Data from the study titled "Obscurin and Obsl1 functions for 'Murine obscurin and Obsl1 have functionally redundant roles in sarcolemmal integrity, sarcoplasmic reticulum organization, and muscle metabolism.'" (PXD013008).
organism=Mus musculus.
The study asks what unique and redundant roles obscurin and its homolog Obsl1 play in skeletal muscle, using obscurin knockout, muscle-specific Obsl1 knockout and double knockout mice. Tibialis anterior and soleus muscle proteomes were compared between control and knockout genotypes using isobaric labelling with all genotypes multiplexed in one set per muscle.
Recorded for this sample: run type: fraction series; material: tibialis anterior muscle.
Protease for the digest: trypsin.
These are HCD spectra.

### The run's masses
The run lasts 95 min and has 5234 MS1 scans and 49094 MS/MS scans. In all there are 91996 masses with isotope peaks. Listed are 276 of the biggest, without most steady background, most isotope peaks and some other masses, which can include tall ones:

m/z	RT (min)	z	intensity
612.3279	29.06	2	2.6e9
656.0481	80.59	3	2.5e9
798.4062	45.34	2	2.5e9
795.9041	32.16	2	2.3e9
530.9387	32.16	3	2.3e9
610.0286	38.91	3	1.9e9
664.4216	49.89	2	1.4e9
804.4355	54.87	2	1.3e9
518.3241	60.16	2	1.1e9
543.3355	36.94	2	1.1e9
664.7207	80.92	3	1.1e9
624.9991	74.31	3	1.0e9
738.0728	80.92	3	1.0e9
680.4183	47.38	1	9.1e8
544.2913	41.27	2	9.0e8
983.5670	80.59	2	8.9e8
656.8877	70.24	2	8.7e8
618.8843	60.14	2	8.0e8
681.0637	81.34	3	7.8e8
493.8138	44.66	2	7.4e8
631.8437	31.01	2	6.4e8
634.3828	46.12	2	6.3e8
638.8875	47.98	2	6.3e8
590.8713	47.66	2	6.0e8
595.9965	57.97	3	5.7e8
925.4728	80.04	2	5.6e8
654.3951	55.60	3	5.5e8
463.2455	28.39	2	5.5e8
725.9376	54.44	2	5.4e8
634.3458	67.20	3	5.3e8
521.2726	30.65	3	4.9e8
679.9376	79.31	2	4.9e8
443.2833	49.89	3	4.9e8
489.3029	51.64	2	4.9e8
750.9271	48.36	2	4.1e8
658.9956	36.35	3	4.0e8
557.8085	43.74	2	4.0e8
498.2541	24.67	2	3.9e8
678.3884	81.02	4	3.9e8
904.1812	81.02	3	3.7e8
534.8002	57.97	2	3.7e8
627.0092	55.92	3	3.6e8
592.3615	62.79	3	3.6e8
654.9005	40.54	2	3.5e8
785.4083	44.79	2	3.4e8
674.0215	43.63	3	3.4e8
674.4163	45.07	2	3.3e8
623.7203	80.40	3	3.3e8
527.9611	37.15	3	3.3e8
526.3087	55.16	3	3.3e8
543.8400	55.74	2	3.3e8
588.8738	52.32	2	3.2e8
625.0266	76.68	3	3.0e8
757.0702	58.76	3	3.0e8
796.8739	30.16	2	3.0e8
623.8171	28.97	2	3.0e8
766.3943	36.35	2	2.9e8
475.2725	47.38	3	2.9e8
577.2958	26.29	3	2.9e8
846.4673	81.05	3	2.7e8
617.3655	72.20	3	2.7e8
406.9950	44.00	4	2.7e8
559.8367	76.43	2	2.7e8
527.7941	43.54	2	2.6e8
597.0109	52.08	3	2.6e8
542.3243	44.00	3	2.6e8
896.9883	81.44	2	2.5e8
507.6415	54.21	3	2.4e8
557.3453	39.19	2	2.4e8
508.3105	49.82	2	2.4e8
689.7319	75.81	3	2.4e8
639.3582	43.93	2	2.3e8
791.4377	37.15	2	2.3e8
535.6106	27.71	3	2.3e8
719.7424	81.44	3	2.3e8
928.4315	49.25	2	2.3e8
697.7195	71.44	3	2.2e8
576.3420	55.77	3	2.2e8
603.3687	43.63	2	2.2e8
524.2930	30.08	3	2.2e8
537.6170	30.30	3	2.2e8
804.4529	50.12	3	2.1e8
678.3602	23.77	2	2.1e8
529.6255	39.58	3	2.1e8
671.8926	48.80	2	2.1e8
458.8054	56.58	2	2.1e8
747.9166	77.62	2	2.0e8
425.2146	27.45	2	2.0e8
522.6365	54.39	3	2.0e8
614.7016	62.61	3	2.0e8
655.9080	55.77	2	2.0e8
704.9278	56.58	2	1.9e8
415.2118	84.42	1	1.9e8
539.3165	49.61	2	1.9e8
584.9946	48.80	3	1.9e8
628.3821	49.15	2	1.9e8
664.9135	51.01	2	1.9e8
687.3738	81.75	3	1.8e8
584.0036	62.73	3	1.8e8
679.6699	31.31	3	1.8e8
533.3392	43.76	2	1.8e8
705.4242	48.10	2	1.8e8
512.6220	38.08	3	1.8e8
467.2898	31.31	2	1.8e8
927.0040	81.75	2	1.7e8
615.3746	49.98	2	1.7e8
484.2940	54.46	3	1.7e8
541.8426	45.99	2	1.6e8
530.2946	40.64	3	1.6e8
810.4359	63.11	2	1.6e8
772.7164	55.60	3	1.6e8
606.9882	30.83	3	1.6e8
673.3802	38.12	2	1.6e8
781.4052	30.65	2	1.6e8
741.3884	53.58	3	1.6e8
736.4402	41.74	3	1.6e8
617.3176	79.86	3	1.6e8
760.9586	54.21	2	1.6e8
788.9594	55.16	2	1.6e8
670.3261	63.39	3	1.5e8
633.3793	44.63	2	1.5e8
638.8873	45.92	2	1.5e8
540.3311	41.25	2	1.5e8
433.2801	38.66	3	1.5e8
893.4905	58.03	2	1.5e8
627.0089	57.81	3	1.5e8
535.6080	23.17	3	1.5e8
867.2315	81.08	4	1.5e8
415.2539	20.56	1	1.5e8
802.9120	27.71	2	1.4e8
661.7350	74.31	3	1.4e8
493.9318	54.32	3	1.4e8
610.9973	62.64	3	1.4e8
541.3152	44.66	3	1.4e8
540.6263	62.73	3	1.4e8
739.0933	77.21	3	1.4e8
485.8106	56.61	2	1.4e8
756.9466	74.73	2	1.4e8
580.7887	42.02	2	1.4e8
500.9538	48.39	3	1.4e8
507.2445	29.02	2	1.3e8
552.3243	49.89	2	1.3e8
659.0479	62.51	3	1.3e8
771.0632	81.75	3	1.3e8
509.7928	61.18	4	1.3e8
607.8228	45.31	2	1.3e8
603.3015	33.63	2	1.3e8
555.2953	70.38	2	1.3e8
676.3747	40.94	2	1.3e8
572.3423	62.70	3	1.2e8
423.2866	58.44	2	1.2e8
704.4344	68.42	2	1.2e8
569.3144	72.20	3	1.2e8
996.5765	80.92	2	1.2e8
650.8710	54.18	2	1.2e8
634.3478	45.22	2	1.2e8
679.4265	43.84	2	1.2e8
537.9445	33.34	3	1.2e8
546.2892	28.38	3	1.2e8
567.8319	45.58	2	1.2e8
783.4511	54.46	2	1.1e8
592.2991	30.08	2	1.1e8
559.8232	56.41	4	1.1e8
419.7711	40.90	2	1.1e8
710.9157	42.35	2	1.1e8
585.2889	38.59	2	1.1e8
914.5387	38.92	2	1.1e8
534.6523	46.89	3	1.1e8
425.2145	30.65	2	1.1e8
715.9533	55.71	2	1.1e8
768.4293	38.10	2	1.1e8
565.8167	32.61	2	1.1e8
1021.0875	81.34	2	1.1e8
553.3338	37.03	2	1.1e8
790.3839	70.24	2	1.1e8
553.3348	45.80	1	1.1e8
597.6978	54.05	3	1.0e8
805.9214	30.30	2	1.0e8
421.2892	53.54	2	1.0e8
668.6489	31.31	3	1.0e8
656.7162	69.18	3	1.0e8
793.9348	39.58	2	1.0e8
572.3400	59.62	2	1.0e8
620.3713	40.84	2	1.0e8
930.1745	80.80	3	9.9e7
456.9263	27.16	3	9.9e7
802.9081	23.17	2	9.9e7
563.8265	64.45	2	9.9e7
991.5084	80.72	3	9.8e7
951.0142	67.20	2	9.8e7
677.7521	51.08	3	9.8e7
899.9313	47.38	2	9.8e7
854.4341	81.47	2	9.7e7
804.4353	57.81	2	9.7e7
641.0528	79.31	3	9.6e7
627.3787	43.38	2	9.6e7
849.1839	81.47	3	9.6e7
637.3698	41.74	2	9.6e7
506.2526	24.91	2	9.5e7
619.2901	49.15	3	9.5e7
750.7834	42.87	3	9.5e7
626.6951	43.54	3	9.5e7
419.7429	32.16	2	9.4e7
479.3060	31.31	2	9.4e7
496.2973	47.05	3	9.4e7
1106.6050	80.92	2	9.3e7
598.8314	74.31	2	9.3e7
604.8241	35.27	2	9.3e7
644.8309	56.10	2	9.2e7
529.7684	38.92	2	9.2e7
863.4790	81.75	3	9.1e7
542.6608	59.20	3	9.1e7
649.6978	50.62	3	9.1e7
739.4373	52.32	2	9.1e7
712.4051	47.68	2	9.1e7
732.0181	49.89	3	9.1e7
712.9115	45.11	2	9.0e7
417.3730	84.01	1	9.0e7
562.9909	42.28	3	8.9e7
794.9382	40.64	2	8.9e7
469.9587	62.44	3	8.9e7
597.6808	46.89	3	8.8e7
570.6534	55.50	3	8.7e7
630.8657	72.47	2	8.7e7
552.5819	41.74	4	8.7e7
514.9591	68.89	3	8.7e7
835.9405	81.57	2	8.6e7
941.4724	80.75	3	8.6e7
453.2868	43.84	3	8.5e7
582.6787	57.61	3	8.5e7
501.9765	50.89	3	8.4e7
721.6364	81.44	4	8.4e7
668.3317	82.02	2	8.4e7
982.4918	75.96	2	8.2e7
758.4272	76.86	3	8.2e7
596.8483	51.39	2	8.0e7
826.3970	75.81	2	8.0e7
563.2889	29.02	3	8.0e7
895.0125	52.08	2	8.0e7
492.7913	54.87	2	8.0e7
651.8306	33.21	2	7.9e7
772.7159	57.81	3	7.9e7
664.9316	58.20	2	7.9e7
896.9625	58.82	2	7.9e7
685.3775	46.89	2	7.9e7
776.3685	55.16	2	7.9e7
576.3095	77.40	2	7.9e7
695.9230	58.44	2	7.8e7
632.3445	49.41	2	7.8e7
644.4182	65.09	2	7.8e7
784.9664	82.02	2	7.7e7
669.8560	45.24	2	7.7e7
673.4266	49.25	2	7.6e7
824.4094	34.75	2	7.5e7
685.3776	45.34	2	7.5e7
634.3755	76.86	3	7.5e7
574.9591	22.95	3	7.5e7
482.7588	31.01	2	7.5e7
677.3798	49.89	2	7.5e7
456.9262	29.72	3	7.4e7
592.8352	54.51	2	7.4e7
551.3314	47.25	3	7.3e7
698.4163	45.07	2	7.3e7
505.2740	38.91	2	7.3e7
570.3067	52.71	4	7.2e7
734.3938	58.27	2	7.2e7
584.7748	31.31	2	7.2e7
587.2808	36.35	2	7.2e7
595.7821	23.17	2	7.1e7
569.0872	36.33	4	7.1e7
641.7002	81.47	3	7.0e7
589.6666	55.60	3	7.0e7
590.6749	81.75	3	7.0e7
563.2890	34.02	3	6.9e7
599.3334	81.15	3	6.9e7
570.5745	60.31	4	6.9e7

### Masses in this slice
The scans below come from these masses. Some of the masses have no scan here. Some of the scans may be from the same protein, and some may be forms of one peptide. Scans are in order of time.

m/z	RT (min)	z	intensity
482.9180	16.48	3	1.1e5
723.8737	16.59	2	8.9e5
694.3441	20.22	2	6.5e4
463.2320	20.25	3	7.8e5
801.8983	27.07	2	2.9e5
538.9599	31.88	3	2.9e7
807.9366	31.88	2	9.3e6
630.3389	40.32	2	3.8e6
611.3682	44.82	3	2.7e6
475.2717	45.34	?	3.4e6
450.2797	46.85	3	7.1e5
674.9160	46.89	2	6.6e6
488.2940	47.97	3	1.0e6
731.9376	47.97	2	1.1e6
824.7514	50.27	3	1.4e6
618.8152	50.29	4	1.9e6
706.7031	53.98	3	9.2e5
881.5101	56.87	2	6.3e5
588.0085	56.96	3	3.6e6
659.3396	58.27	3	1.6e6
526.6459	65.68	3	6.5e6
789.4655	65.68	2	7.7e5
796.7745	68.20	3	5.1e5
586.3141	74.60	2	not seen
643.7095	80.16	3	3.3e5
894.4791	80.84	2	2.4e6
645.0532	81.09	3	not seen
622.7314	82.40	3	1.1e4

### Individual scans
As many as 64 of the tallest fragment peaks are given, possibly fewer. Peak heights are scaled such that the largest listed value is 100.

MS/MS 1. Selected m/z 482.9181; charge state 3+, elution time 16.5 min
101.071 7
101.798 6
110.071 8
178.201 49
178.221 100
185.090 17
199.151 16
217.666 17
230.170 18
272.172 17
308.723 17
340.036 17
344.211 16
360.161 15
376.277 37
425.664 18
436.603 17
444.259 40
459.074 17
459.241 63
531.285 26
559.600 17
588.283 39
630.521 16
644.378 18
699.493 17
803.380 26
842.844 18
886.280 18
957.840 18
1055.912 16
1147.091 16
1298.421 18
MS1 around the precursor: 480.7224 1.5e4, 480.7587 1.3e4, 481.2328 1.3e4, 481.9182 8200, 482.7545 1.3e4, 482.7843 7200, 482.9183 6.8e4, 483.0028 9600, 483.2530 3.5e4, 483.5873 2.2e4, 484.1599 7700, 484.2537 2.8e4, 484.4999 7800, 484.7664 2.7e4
Matched peaks:
m/z 444.259: y4+
m/z 531.285: y5+
m/z 644.378: y6+
m/z 344.211: b1+
m/z 459.241: b2+
m/z 588.283: b3+
m/z 803.380: b5+
m/z 101.071: immonium Q
m/z 230.170: whole tag
Peptide: [TMT6plex]-NDESQLSPATR [99%]

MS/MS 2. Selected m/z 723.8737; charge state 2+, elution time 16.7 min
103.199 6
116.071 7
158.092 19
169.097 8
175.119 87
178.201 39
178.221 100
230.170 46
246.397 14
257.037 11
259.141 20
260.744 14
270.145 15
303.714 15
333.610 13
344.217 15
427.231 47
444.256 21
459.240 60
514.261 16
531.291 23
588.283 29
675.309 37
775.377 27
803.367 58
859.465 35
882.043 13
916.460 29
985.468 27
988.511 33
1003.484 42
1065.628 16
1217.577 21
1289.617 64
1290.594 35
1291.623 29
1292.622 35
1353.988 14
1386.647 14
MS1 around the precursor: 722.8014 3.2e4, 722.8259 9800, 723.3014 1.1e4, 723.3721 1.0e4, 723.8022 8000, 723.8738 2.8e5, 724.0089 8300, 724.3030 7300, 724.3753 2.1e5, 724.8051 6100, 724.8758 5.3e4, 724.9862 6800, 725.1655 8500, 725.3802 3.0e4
Same neutral mass as scan 1, in a different charge state and at about the same time. Shared peaks include scan 1's b1+, b2+, b3+, b5+, y4+ and y5+.
Matched peaks:
m/z 175.119: y1+
m/z 444.256: y4+
m/z 531.291: y5+
m/z 859.465: y8+
m/z 988.511: y9+
m/z 344.217: b1+
m/z 459.240: b2+
m/z 588.283: b3+
m/z 675.309: b4+
m/z 803.367: b5+
m/z 916.460: b6+
m/z 1003.484: b7+
m/z 158.092: y1-NH3+
m/z 259.141: y2-NH3+
m/z 427.231: y4-NH3+
m/z 514.261: y5-NH3+
m/z 985.468: b7-H2O+
m/z 775.377: a5+
m/z 169.097: PA internal
m/z 270.145: PAT internal
m/z 230.170: whole tag
Peptide: [TMT6plex]-NDESQLSPATR [99%]

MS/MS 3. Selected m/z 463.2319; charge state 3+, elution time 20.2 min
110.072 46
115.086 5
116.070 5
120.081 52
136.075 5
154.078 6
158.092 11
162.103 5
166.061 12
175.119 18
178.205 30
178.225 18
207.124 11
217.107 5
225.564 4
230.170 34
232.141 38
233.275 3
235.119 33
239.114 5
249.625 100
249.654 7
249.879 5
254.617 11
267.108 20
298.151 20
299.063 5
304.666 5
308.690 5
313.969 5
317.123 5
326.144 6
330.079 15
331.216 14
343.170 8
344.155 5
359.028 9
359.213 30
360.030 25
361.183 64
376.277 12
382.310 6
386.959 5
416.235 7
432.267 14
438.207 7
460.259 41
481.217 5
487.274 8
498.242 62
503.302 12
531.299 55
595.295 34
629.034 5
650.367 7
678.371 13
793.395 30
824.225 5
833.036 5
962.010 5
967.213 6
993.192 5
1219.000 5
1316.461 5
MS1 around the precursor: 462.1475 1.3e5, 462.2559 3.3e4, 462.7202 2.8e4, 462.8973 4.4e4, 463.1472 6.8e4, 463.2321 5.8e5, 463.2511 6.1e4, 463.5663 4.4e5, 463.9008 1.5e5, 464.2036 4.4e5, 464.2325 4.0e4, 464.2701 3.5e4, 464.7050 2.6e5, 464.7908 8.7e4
Matched peaks:
m/z 175.119: y1+
m/z 232.141: y2+
m/z 361.183: y3+
m/z 498.242: y4+
m/z 249.625: y4++
m/z 595.295: y5+
m/z 298.151: y5++
m/z 359.213: b1+
m/z 460.259: b2+
m/z 531.299: b3+
m/z 678.371: b4+
m/z 793.395: b5+
m/z 158.092: y1-NH3+
m/z 343.170: y3-H2O+
m/z 344.155: y3-NH3+
m/z 481.217: y4-NH3+
m/z 331.216: a1+
m/z 432.267: a2+
m/z 503.302: a3+
m/z 650.367: a4+
m/z 207.124: PH-CO internal
m/z 235.119: PH internal
m/z 239.114: HE-CO internal
m/z 267.108: HE internal
m/z 110.072: immonium H
m/z 120.081: immonium F
m/z 230.170: whole tag
Peptide: [TMT6plex]-ETAFDPHEGR [99%]

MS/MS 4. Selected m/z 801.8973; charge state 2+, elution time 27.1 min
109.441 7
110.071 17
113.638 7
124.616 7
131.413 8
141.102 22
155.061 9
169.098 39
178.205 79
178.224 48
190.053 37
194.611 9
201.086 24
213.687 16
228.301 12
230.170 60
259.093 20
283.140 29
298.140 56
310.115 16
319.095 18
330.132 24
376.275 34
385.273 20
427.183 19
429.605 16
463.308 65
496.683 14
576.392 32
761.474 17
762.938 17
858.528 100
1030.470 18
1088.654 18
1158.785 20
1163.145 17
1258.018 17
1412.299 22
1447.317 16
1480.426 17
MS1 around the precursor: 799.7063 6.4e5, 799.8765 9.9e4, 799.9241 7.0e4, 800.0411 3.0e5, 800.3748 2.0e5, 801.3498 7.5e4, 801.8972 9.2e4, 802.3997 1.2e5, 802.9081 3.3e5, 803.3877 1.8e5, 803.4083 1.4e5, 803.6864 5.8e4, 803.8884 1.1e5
Matched peaks:
m/z 376.275: y1+
m/z 463.308: y2+
m/z 576.392: y3+
m/z 761.474: y5+
m/z 858.528: y6+
m/z 190.053: b1+
m/z 319.095: b2+
m/z 283.140: PGQ internal
m/z 298.140: EPA internal
m/z 330.132: AEE internal
m/z 427.183: EPAE internal
m/z 230.170: whole tag
Peptide: [Acetyl]-M[Oxidation]EPAEEPGQISK[TMT6plex] [99%]

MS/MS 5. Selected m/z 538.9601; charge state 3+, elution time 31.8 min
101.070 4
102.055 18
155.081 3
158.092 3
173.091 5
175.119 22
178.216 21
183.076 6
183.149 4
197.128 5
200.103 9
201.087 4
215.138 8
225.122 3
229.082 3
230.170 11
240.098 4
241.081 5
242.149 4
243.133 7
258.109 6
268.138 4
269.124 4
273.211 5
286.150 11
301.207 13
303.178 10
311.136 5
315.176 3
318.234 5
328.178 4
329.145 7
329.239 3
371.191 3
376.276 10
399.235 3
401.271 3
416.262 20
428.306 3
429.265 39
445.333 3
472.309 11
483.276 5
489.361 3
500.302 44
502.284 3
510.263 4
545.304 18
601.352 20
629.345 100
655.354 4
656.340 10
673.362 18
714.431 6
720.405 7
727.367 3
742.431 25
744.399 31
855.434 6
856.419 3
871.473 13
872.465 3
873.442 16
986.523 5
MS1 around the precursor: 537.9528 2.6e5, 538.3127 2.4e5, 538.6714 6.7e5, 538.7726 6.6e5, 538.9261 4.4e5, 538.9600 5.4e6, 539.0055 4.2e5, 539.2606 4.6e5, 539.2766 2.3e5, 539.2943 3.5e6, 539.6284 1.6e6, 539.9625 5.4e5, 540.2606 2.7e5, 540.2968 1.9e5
Matched peaks:
m/z 175.119: y1+
m/z 303.178: y2+
m/z 416.262: y3+
m/z 545.304: y4+
m/z 673.362: y5+
m/z 744.399: y6+
m/z 873.442: y7+
m/z 986.523: y8+
m/z 301.207: b1+
m/z 429.265: b2+
m/z 500.302: b3+
m/z 629.345: b4+
m/z 742.431: b5+
m/z 871.473: b6+
m/z 158.092: y1-NH3+
m/z 286.150: y2-NH3+
m/z 399.235: y3-NH3+
m/z 655.354: y5-H2O+
m/z 656.340: y5-NH3+
m/z 328.178: y5-H2O++
m/z 727.367: y6-NH3+
m/z 855.434: y7-H2O+
m/z 856.419: y7-NH3+
m/z 483.276: b3-NH3+
m/z 273.211: a1+
m/z 401.271: a2+
m/z 472.309: a3+
m/z 601.352: a4+
m/z 714.431: a5+
m/z 173.091: AE-CO internal
m/z 183.076: AE-H2O internal
m/z 200.103: QA internal
m/z 201.087: AE internal
m/z 215.138: EL-CO internal
m/z 225.122: EL-H2O internal
m/z 240.098: QE-H2O internal
m/z 242.149: LQ internal
m/z 243.133: EL internal
m/z 258.109: QE internal
m/z 311.136: QAE-H2O internal
m/z 329.145: QAE internal
m/z 371.191: QEL internal
m/z 101.070: immonium Q
m/z 102.055: immonium E
m/z 230.170: whole tag
Peptide: [TMT6plex]-AQAELEAQELQR [99%]

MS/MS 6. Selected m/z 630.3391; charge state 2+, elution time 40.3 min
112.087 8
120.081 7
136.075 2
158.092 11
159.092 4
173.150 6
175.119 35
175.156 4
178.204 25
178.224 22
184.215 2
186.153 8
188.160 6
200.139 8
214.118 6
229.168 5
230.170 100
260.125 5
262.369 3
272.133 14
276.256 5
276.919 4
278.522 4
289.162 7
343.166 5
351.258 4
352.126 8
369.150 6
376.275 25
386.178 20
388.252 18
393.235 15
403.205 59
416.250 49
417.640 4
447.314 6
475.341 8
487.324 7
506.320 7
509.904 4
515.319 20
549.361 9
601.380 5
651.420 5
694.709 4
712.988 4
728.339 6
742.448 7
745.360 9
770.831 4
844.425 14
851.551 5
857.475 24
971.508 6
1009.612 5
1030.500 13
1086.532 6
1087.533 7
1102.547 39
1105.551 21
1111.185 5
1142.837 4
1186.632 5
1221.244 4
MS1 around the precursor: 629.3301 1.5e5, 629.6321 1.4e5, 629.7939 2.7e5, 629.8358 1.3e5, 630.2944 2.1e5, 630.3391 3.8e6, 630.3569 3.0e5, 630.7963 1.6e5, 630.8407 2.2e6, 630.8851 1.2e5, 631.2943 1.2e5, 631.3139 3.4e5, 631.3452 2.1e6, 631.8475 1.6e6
Matched peaks:
m/z 175.119: y1+
m/z 289.162: y2+
m/z 403.205: y3+
m/z 745.360: y6+
m/z 844.425: y7+
m/z 416.250: b1+
m/z 515.319: b2+
m/z 742.448: b4+
m/z 857.475: b5+
m/z 971.508: b6+
m/z 158.092: y1-NH3+
m/z 272.133: y2-NH3+
m/z 386.178: y3-NH3+
m/z 728.339: y6-NH3+
m/z 388.252: a1+
m/z 487.324: a2+
m/z 214.118: VN internal
m/z 112.087: immonium R-NH3
m/z 159.092: immonium W
m/z 230.170: whole tag
Peptide: [TMT6plex]-WVNLDNNR [99%]

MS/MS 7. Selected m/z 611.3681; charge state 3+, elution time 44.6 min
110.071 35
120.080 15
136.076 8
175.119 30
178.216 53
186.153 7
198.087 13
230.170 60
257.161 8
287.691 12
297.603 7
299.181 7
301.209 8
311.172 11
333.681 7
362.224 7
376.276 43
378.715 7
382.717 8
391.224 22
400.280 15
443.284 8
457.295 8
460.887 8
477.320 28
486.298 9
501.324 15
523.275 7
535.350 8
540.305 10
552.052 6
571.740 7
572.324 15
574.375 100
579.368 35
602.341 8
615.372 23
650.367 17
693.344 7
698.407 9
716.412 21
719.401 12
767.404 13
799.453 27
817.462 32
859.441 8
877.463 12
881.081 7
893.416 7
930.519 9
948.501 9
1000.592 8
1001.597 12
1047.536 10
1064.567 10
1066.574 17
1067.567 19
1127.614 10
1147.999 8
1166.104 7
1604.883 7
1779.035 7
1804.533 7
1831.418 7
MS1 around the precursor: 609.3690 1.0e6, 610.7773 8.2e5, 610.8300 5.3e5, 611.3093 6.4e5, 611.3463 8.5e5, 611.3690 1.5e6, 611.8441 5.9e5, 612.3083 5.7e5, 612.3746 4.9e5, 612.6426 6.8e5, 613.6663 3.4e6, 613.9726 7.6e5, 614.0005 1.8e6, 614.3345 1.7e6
Matched peaks:
m/z 376.276: y1+
m/z 477.320: y2+
m/z 574.375: y3+
m/z 287.691: y3++
m/z 301.209: b1+
m/z 400.280: b2+
m/z 501.324: b3+
m/z 615.372: b4+
m/z 716.412: b5+
m/z 817.462: b6+
m/z 698.407: b5-H2O+
m/z 799.453: b6-H2O+
m/z 1127.614: b9-H2O+
m/z 230.170: whole tag
Peptide: [TMT6plex]-AVTNTTLQSIPTK[TMT6plex] [99%]
Another precursor seems to contribute: [TMT6plex]-LNDFASAVR, charge 2, m/z 611.34; its peaks: y1+ 175.119, b2+ 457.295, b3+ 572.324, y6+ 650.367, b6+ 877.463, b7+ 948.501

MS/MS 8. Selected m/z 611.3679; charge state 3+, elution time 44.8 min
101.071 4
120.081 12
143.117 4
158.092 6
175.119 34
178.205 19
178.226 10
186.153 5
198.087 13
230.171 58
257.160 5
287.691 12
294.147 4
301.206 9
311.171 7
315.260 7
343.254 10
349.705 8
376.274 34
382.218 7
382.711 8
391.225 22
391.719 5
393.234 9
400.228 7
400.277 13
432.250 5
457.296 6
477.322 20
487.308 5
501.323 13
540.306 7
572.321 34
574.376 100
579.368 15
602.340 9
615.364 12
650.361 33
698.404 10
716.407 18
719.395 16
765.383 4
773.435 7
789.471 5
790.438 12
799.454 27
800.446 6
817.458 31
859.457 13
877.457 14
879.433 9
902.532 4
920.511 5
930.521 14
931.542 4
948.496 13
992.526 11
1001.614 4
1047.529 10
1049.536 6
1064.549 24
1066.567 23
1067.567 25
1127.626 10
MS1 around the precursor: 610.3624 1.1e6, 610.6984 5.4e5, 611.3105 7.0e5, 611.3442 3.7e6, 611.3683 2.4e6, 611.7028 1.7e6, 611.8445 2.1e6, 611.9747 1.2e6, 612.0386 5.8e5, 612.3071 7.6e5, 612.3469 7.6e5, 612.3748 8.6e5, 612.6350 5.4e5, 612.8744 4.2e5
The same precursor as scan 7 and at about the same time. The peaks in common include that scan's b3+, b4+, b5+, b6+, y1+, y2+, y3+ and y3++.
Matched peaks:
m/z 376.274: y1+
m/z 477.322: y2+
m/z 574.376: y3+
m/z 287.691: y3++
m/z 301.206: b1+
m/z 400.277: b2+
m/z 501.323: b3+
m/z 615.364: b4+
m/z 716.407: b5+
m/z 817.458: b6+
m/z 698.404: b5-H2O+
m/z 799.454: b6-H2O+
m/z 1127.626: b9-H2O+
m/z 101.071: immonium Q
m/z 230.171: whole tag
Peptide: [TMT6plex]-AVTNTTLQSIPTK[TMT6plex] [99%]
Another precursor seems to contribute: [TMT6plex]-LNDFASAVR, charge 2, m/z 611.34; its peaks: y1+ 175.119, b2+ 457.296, b3+ 572.321, y6+ 650.361, b4+ 719.395, y7+ 765.383, b6+ 877.457, y8+ 879.433, b7+ 948.496

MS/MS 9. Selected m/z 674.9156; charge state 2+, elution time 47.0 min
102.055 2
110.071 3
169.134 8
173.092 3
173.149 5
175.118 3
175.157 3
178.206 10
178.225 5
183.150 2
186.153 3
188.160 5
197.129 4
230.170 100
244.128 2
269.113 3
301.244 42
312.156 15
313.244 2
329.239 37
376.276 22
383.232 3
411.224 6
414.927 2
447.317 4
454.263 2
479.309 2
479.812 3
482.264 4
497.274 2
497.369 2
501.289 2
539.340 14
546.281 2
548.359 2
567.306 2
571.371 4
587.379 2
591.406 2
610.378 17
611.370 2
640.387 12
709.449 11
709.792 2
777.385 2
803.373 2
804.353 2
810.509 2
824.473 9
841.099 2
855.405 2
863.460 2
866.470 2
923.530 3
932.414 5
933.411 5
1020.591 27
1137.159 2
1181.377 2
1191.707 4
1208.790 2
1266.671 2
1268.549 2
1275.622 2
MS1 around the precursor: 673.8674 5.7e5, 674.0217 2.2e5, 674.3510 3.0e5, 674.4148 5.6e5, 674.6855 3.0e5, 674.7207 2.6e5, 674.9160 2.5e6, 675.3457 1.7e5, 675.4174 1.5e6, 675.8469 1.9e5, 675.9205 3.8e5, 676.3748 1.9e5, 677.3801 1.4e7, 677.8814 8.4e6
Matched peaks:
m/z 376.276: y1+
m/z 539.340: y2+
m/z 610.378: y3+
m/z 709.449: y4+
m/z 824.473: y5+
m/z 1020.591: y7+
m/z 329.239: b1+
m/z 640.387: b4+
m/z 301.244: a1+
m/z 497.369: a3+
m/z 169.134: PV-CO internal
m/z 197.129: PV internal
m/z 312.156: PVD internal
m/z 411.224: PVDV internal
m/z 482.264: PVDVA internal
m/z 230.170: whole tag
Peptide: [TMT6plex]-VPVDVAYK[TMT6plex] [99%]

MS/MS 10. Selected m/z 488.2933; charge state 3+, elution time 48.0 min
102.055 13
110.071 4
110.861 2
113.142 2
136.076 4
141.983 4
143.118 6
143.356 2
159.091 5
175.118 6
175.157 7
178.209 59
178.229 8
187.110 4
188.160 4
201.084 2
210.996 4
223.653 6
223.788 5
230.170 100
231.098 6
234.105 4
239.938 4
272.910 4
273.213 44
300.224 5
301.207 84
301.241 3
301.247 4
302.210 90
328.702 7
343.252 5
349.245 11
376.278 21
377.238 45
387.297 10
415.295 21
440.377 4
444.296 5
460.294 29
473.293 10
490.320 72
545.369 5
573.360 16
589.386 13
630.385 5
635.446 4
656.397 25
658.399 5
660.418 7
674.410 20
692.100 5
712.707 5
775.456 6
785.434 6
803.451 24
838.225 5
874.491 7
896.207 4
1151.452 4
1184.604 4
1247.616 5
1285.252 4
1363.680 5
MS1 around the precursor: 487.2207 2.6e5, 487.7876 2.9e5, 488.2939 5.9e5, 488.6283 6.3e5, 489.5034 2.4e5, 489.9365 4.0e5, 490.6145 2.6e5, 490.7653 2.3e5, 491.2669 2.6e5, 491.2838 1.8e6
Matched peaks:
m/z 376.278: y1+
m/z 490.320: y2+
m/z 589.386: y3+
m/z 660.418: y4+
m/z 377.238: b1+
m/z 573.360: b3+
m/z 674.410: b4+
m/z 803.451: b5+
m/z 874.491: b6+
m/z 473.293: y2-NH3+
m/z 656.397: b4-H2O+
m/z 785.434: b5-H2O+
m/z 349.245: a1+
m/z 545.369: a3+
m/z 775.456: a5+
m/z 102.055: immonium E
m/z 230.170: whole tag
Peptide: [TMT6plex]-FPVTEAVNK[TMT6plex] [99%]

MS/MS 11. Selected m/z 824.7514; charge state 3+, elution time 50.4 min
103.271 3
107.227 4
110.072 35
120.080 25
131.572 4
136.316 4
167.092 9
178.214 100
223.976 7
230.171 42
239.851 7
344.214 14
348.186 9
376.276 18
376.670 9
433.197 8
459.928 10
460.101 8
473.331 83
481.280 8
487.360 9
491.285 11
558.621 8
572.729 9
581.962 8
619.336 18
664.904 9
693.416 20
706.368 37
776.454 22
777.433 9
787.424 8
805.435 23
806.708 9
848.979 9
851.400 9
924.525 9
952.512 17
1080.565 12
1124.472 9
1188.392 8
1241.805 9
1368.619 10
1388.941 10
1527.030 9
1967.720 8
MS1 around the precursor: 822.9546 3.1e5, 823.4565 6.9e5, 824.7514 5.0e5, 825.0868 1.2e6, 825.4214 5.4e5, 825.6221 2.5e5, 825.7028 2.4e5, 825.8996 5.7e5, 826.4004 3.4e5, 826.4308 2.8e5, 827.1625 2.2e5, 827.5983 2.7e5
Matched peaks:
m/z 376.276: y1+
m/z 473.331: y2+
m/z 693.416: y4+
m/z 344.214: b1+
m/z 491.285: b2+
m/z 619.336: b3+
m/z 706.368: b4+
m/z 805.435: b5+
m/z 952.512: b6+
m/z 1080.565: b7+
m/z 776.454: y5-CH4SO+
m/z 787.424: b5-H2O+
m/z 110.072: immonium H
m/z 120.080: immonium F
m/z 230.171: whole tag
Peptide: [TMT6plex]-NFQSVFQTQEGHM[Oxidation]GYPK[TMT6plex] [99%]

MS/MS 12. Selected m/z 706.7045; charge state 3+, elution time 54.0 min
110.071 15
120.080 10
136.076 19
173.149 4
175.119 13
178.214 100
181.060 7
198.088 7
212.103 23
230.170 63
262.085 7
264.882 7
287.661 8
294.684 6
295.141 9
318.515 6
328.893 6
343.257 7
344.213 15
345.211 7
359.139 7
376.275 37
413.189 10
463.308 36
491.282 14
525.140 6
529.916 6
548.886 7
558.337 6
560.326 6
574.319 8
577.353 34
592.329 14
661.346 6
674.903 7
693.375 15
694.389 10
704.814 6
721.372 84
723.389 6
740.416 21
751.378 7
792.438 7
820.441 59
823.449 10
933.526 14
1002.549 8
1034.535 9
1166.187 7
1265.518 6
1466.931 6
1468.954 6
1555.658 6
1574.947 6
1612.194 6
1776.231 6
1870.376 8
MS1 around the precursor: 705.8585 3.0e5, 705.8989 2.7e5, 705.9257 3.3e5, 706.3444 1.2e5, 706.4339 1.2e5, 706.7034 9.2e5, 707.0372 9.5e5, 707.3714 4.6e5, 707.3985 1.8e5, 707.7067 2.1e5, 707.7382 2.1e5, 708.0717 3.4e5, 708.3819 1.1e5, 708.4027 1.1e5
Matched peaks:
m/z 376.275: y1+
m/z 463.308: y2+
m/z 577.353: y3+
m/z 740.416: y4+
m/z 344.213: b1+
m/z 491.282: b2+
m/z 592.329: b3+
m/z 721.372: b4+
m/z 820.441: b5+
m/z 933.526: b6+
m/z 560.326: y3-NH3+
m/z 723.389: y4-NH3+
m/z 823.449: y5-CH4SO+
m/z 574.319: b3-H2O+
m/z 1002.549: b7-H2O+
m/z 693.375: a4+
m/z 212.103: PN internal
m/z 262.085: NM[Oxidation] internal
m/z 359.139: PNM[Oxidation] internal
m/z 120.080: immonium F
m/z 136.076: immonium Y
m/z 230.170: whole tag
Peptide: [TMT6plex]-NFTEVLSPNM[Oxidation]YNSK[TMT6plex] [99%]

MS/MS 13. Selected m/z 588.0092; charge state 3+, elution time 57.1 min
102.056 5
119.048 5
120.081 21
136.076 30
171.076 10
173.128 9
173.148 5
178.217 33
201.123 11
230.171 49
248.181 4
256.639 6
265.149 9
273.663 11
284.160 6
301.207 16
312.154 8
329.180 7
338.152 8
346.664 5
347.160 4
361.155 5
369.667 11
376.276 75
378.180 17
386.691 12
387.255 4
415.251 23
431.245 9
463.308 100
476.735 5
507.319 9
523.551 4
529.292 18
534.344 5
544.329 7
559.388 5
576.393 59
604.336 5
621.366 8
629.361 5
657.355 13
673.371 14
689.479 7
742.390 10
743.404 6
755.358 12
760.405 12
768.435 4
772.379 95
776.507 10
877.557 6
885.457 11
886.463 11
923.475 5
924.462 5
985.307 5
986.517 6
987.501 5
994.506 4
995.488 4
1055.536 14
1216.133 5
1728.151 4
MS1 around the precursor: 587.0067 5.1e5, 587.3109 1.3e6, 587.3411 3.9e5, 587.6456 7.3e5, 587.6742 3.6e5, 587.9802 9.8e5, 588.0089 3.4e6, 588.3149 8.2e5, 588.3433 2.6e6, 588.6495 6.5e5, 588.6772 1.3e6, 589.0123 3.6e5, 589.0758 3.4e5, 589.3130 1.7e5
Matched peaks:
m/z 376.276: y1+
m/z 463.308: y2+
m/z 576.393: y3+
m/z 689.479: y4+
m/z 776.507: y5+
m/z 877.557: y6+
m/z 301.207: b1+
m/z 415.251: b2+
m/z 529.292: b3+
m/z 657.355: b4+
m/z 772.379: b5+
m/z 885.457: b6+
m/z 986.517: b7+
m/z 544.329: y8-H2O++
m/z 755.358: b5-NH3+
m/z 1055.536: b8-H2O+
m/z 387.255: a2+
m/z 629.361: a4+
m/z 173.128: SL-CO internal
m/z 201.123: SL internal
m/z 230.171: whole tag
m/z 886.463: b6+ isotope
Peptide: [TMT6plex]-ANNQDLTSLLSK[TMT6plex] [99%]

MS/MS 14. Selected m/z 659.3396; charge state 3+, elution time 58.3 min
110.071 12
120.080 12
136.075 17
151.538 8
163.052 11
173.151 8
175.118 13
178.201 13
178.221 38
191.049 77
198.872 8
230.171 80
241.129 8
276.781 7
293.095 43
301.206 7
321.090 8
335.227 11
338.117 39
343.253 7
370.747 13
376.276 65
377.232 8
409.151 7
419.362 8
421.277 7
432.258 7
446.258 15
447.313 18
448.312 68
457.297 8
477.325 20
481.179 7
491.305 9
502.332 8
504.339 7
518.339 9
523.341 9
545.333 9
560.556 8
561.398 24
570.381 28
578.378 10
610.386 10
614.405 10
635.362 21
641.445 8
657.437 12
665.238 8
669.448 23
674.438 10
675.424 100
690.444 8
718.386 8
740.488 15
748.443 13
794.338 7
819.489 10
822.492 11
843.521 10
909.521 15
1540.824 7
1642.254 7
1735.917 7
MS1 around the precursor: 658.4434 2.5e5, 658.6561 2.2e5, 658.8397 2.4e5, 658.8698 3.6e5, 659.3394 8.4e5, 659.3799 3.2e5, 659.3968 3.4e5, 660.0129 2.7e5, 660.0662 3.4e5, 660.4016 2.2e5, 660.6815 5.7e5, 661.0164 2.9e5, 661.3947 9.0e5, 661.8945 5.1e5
Matched peaks: nothing assigned
Peptide: unassigned

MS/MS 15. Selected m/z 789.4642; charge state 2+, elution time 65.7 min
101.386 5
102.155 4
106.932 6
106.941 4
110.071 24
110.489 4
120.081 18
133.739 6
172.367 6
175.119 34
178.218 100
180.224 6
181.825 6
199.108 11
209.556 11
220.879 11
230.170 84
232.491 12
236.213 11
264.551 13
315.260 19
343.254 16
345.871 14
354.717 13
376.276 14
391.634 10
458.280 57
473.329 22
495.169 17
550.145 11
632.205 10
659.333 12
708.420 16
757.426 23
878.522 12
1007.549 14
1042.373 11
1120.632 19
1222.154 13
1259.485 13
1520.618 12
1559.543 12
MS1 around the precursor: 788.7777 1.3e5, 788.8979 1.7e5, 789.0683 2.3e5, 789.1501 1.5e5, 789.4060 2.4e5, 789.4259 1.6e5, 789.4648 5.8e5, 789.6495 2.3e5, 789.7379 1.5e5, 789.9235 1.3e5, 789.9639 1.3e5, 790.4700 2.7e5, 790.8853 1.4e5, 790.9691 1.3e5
Matched peaks:
m/z 175.119: y1+
m/z 757.426: y7+
m/z 1007.549: y9+
m/z 1120.632: y10+
m/z 343.254: b1+
m/z 458.280: b2+
m/z 708.420: b4+
m/z 878.522: b6+
m/z 315.260: a1+
m/z 110.071: immonium H
m/z 230.170: whole tag
Peptide: [TMT6plex]-LDLHLGVLPTDR [99%]

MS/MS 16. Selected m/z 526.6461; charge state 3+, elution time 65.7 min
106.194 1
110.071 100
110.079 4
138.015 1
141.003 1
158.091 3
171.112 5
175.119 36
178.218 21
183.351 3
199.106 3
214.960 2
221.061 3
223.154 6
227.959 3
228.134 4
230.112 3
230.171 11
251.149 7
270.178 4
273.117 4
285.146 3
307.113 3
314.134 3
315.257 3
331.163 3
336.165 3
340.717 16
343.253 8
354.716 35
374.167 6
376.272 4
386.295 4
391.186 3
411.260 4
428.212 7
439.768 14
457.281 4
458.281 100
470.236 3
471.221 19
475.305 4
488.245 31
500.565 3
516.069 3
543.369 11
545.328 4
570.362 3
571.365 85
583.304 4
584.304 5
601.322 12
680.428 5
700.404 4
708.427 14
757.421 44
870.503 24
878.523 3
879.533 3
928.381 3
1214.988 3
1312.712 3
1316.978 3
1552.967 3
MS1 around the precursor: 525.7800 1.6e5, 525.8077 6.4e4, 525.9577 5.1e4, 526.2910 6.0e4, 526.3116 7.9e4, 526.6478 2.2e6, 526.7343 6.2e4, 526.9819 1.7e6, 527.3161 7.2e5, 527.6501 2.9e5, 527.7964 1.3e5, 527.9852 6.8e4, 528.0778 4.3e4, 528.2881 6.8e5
The same neutral mass as scan 15, at another charge and at about the same time. Recurring here: scan 15's b1+, b2+, b4+, b6+, y1+ and y7+.
Matched peaks:
m/z 175.119: y1+
m/z 488.245: y4+
m/z 700.404: y6+
m/z 757.421: y7+
m/z 870.503: y8+
m/z 343.253: b1+
m/z 458.281: b2+
m/z 571.365: b3+
m/z 708.427: b4+
m/z 354.716: b4++
m/z 411.260: b5++
m/z 878.523: b6+
m/z 439.768: b6++
m/z 158.091: y1-NH3+
m/z 273.117: y2-NH3+
m/z 374.167: y3-NH3+
m/z 470.236: y4-H2O+
m/z 471.221: y4-NH3+
m/z 584.304: y5-NH3+
m/z 315.257: a1+
m/z 543.369: a3+
m/z 680.428: a4+
m/z 171.112: LG internal
m/z 199.106: PT internal
m/z 223.154: LH-CO internal
m/z 251.149: LH internal
m/z 314.134: PTD internal
m/z 110.071: immonium H
m/z 230.171: whole tag
Peptide: [TMT6plex]-LDLHLGVLPTDR [99%]

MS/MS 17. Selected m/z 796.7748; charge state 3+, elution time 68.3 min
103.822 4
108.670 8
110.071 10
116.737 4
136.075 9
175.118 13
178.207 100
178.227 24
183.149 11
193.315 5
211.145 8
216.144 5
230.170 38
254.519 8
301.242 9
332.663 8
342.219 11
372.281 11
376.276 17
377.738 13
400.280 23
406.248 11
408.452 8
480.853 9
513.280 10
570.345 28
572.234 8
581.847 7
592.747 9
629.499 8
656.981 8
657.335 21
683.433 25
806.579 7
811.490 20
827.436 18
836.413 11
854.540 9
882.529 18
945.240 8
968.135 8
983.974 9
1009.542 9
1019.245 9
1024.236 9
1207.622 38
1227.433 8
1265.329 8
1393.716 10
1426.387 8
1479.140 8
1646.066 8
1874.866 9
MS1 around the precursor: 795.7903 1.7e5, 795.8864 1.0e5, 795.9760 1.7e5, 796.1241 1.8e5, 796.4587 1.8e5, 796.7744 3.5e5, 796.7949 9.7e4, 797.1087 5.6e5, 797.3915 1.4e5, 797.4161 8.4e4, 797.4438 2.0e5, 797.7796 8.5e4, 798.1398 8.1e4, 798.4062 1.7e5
Matched peaks:
m/z 175.118: y1+
m/z 513.280: y5+
m/z 657.335: y7+
m/z 827.436: y9+
m/z 1393.716: y15+
m/z 400.280: b2+
m/z 570.345: b4+
m/z 683.433: b5+
m/z 811.490: b7+
m/z 882.529: b8+
m/z 372.281: a2+
m/z 230.170: whole tag
Peptide: [TMT6plex]-GLP[Oxidation]GIAGALGEP[Oxidation]GPLGISGPP[Oxidation]GAR [35%]; alternatively anything else [65%]

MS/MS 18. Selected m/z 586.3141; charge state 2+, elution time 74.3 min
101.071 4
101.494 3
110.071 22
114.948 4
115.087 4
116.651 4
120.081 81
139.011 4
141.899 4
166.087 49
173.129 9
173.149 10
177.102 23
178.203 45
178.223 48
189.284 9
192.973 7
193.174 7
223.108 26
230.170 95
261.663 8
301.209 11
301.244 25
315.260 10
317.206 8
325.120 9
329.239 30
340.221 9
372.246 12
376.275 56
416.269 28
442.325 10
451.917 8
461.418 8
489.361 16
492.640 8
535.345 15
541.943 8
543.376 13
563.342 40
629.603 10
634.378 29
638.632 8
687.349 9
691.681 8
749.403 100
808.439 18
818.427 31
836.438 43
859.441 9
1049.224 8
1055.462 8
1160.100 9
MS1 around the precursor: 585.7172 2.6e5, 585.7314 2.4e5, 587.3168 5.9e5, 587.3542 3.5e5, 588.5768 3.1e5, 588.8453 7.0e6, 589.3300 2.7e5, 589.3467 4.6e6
Matched peaks:
m/z 166.087: y1+
m/z 223.108: y2+
m/z 329.239: b1+
m/z 416.269: b2+
m/z 563.342: b3+
m/z 634.378: b4+
m/z 749.403: b5+
m/z 836.438: b6+
m/z 818.427: b6-H2O+
m/z 301.244: a1+
m/z 535.345: a3+
m/z 808.439: a6+
m/z 120.081: immonium F
m/z 230.170: whole tag
Peptide: [TMT6plex]-VSFADSLGF [99%]

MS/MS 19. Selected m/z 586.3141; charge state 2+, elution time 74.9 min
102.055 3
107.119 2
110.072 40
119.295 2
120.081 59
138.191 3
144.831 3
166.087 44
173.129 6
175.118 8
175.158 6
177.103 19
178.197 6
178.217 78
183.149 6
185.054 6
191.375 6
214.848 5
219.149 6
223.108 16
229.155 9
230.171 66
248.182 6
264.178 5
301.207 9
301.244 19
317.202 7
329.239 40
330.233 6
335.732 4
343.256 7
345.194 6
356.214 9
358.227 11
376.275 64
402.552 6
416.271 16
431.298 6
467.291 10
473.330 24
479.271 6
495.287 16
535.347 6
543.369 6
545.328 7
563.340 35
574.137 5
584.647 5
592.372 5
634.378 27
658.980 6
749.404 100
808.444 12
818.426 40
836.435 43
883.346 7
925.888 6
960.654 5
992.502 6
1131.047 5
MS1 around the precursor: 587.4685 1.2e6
Same precursor as scan 18. The peaks in common include scan 18's b1+, b2+, b3+, b4+, b5+, b6+, y1+ and y2+.
Matched peaks:
m/z 166.087: y1+
m/z 223.108: y2+
m/z 329.239: b1+
m/z 416.271: b2+
m/z 563.340: b3+
m/z 634.378: b4+
m/z 749.404: b5+
m/z 836.435: b6+
m/z 545.328: b3-H2O+
m/z 818.426: b6-H2O+
m/z 301.244: a1+
m/z 535.347: a3+
m/z 808.444: a6+
m/z 120.081: immonium F
m/z 230.171: whole tag
Peptide: [TMT6plex]-VSFADSLGF [99%]

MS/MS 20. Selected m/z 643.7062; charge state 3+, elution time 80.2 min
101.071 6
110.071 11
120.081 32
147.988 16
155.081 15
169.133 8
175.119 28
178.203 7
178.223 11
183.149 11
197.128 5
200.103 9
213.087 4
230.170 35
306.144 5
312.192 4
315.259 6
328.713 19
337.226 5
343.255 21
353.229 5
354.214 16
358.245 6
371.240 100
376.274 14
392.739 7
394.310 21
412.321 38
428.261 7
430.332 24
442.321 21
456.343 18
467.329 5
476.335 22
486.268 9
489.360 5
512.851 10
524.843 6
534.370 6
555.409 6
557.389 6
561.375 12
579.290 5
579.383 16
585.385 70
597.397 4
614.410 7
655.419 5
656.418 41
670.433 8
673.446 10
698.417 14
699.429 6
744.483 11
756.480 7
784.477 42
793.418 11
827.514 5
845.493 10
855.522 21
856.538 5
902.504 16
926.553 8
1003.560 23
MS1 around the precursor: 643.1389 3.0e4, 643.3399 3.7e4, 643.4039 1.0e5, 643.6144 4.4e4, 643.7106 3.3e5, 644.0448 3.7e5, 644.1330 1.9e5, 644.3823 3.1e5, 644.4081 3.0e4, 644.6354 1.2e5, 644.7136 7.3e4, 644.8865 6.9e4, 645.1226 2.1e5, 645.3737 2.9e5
Matched peaks:
m/z 175.119: y1+
m/z 371.240: y3+
m/z 486.268: y4+
m/z 698.417: y6+
m/z 845.493: y7+
m/z 902.504: y8+
m/z 1003.560: y9+
m/z 343.255: b1+
m/z 456.343: b2+
m/z 585.385: b3+
m/z 656.418: b4+
m/z 784.477: b5+
m/z 855.522: b6+
m/z 926.553: b7+
m/z 353.229: y3-H2O+
m/z 354.214: y3-NH3+
m/z 315.259: a1+
m/z 557.389: a3+
m/z 756.480: a5+
m/z 169.133: PV-CO internal
m/z 197.128: PV internal
m/z 200.103: AQ internal
m/z 213.087: DP internal
m/z 306.144: TGF internal
m/z 101.071: immonium Q
m/z 120.081: immonium F
m/z 230.170: whole tag
Peptide: [TMT6plex]-LLEAQAATGFLVDPVR [99%]

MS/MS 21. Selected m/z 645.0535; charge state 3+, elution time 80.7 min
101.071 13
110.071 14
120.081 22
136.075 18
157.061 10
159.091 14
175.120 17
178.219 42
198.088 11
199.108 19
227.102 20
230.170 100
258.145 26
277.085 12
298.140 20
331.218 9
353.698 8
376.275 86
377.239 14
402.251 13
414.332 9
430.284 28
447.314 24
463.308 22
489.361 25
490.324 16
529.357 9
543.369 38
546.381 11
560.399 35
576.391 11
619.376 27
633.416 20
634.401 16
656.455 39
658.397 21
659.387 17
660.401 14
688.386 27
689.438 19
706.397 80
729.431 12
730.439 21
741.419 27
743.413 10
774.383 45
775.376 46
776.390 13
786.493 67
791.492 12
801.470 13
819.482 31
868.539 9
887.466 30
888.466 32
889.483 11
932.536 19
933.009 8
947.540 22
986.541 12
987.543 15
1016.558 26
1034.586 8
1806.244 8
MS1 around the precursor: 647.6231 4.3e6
Matched peaks:
m/z 376.275: y1+
m/z 489.361: y2+
m/z 560.399: y3+
m/z 689.438: y4+
m/z 786.493: y5+
m/z 377.239: b1+
m/z 490.324: b2+
m/z 706.397: b4+
m/z 819.482: b5+
m/z 947.540: b6+
m/z 543.369: y3-NH3+
m/z 688.386: b4-H2O+
m/z 801.470: b5-H2O+
m/z 1016.558: b7-H2O+
m/z 791.492: a5+
m/z 298.140: PEA internal
m/z 101.071: immonium Q
m/z 120.081: immonium F
m/z 230.170: whole tag
Peptide: [TMT6plex]-FIESIQSIPEALK[TMT6plex] [99%]

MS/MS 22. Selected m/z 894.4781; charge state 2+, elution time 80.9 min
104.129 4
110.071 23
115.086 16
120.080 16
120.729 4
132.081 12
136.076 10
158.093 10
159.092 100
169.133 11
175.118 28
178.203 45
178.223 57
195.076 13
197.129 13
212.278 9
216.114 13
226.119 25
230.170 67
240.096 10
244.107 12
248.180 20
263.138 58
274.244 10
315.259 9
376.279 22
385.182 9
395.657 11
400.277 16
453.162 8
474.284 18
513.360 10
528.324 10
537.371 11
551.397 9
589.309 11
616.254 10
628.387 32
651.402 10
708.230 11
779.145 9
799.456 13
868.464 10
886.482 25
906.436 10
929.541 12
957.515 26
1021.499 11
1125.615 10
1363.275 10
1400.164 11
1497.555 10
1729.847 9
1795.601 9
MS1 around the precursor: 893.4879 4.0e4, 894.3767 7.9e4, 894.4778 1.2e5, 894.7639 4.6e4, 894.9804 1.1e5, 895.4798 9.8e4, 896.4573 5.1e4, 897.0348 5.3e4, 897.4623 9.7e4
Matched peaks:
m/z 263.138: y2+
m/z 400.277: b2+
m/z 513.360: b3+
m/z 628.387: b4+
m/z 799.456: b6+
m/z 886.482: b7+
m/z 957.515: b8+
m/z 868.464: b7-H2O+
m/z 120.080: immonium F
m/z 230.170: whole tag
Peptide: [TMT6plex]-GILDGNSAPVFPQPF [99%]

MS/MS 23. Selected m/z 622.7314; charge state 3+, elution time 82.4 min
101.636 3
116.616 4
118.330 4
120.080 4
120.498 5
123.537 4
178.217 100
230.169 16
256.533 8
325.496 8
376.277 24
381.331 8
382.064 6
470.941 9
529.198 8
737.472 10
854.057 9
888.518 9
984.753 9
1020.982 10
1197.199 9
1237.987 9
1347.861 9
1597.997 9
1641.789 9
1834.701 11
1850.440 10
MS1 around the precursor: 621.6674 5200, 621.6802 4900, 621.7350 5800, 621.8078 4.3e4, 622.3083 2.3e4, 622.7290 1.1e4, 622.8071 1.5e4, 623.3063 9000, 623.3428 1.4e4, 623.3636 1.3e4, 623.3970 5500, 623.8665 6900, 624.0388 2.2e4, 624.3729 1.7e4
Matched peaks: nothing assigned
Peptide: no peptide assigned

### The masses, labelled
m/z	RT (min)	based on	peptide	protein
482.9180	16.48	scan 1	[TMT6plex]-NDESQLSPATR	Plec
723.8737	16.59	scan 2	[TMT6plex]-NDESQLSPATR	Plec
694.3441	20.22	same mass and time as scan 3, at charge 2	[TMT6plex]-ETAFDPHEGR	Ppp1r3a
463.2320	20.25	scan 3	[TMT6plex]-ETAFDPHEGR	Ppp1r3a
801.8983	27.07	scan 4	[Acetyl]-M[Oxidation]EPAEEPGQISK[TMT6plex]	Ppp1r3a
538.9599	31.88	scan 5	[TMT6plex]-AQAELEAQELQR	Plec
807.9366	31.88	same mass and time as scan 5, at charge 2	[TMT6plex]-AQAELEAQELQR	Plec
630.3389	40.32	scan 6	[TMT6plex]-WVNLDNNR	Prelp
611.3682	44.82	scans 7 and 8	[TMT6plex]-AVTNTTLQSIPTK[TMT6plex]	Ppp1r3a
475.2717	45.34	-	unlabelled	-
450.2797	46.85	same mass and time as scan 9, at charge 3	[TMT6plex]-VPVDVAYK[TMT6plex]	Plec
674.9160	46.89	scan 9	[TMT6plex]-VPVDVAYK[TMT6plex]	Plec
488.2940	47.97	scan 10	[TMT6plex]-FPVTEAVNK[TMT6plex]	Plec
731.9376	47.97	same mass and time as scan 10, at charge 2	[TMT6plex]-FPVTEAVNK[TMT6plex]	Plec
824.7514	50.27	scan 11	[TMT6plex]-NFQSVFQTQEGHM[Oxidation]GYPK[TMT6plex]	Ppp1r3a
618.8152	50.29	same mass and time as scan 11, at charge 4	[TMT6plex]-NFQSVFQTQEGHM[Oxidation]GYPK[TMT6plex]	Ppp1r3a
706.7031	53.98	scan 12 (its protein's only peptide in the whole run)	[TMT6plex]-NFTEVLSPNM[Oxidation]YNSK[TMT6plex]	Tars3 (rests on one peptide)
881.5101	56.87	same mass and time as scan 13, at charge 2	[TMT6plex]-ANNQDLTSLLSK[TMT6plex]	Ppp1r3a
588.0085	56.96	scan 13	[TMT6plex]-ANNQDLTSLLSK[TMT6plex]	Ppp1r3a
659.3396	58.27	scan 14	unlabelled	-
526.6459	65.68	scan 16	[TMT6plex]-LDLHLGVLPTDR	Ppp1r3a
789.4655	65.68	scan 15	[TMT6plex]-LDLHLGVLPTDR	Ppp1r3a
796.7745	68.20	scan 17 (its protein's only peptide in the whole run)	[TMT6plex]-GLP[Oxidation]GIAGALGEP[Oxidation]GPLGISGPP[Oxidation]GAR (only a guess)	Col1a2, if the peptide is right (rests on one peptide)
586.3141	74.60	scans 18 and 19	[TMT6plex]-VSFADSLGF	Ppp1r3a
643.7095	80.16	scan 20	[TMT6plex]-LLEAQAATGFLVDPVR	Plec
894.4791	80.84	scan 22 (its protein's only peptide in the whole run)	[TMT6plex]-GILDGNSAPVFPQPF	Adprh (rests on one peptide)
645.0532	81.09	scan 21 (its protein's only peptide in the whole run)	[TMT6plex]-FIESIQSIPEALK[TMT6plex]	Rmnd1 (rests on one peptide)
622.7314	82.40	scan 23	unlabelled	-

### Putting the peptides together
- Scans 1, 2, 5, 9, 10 and 20: 5 peptides of Plectin (Plec, Q9QXS1). These scans cover residues 722-732, 1529-1540, 2968-2975, 3532-3547 and 4474-4482 of its 4691 residues.
- Scans 3, 4, 7, 8, 11, 13, 15, 16, 18 and 19: 7 peptides of Protein phosphatase 1 regulatory subunit 3A (Ppp1r3a, Q99MR9). These scans cover residues 1-12, 66-74, 518-534, 542-553, 747-756, 839-850 and 909-921 of its 1089 residues.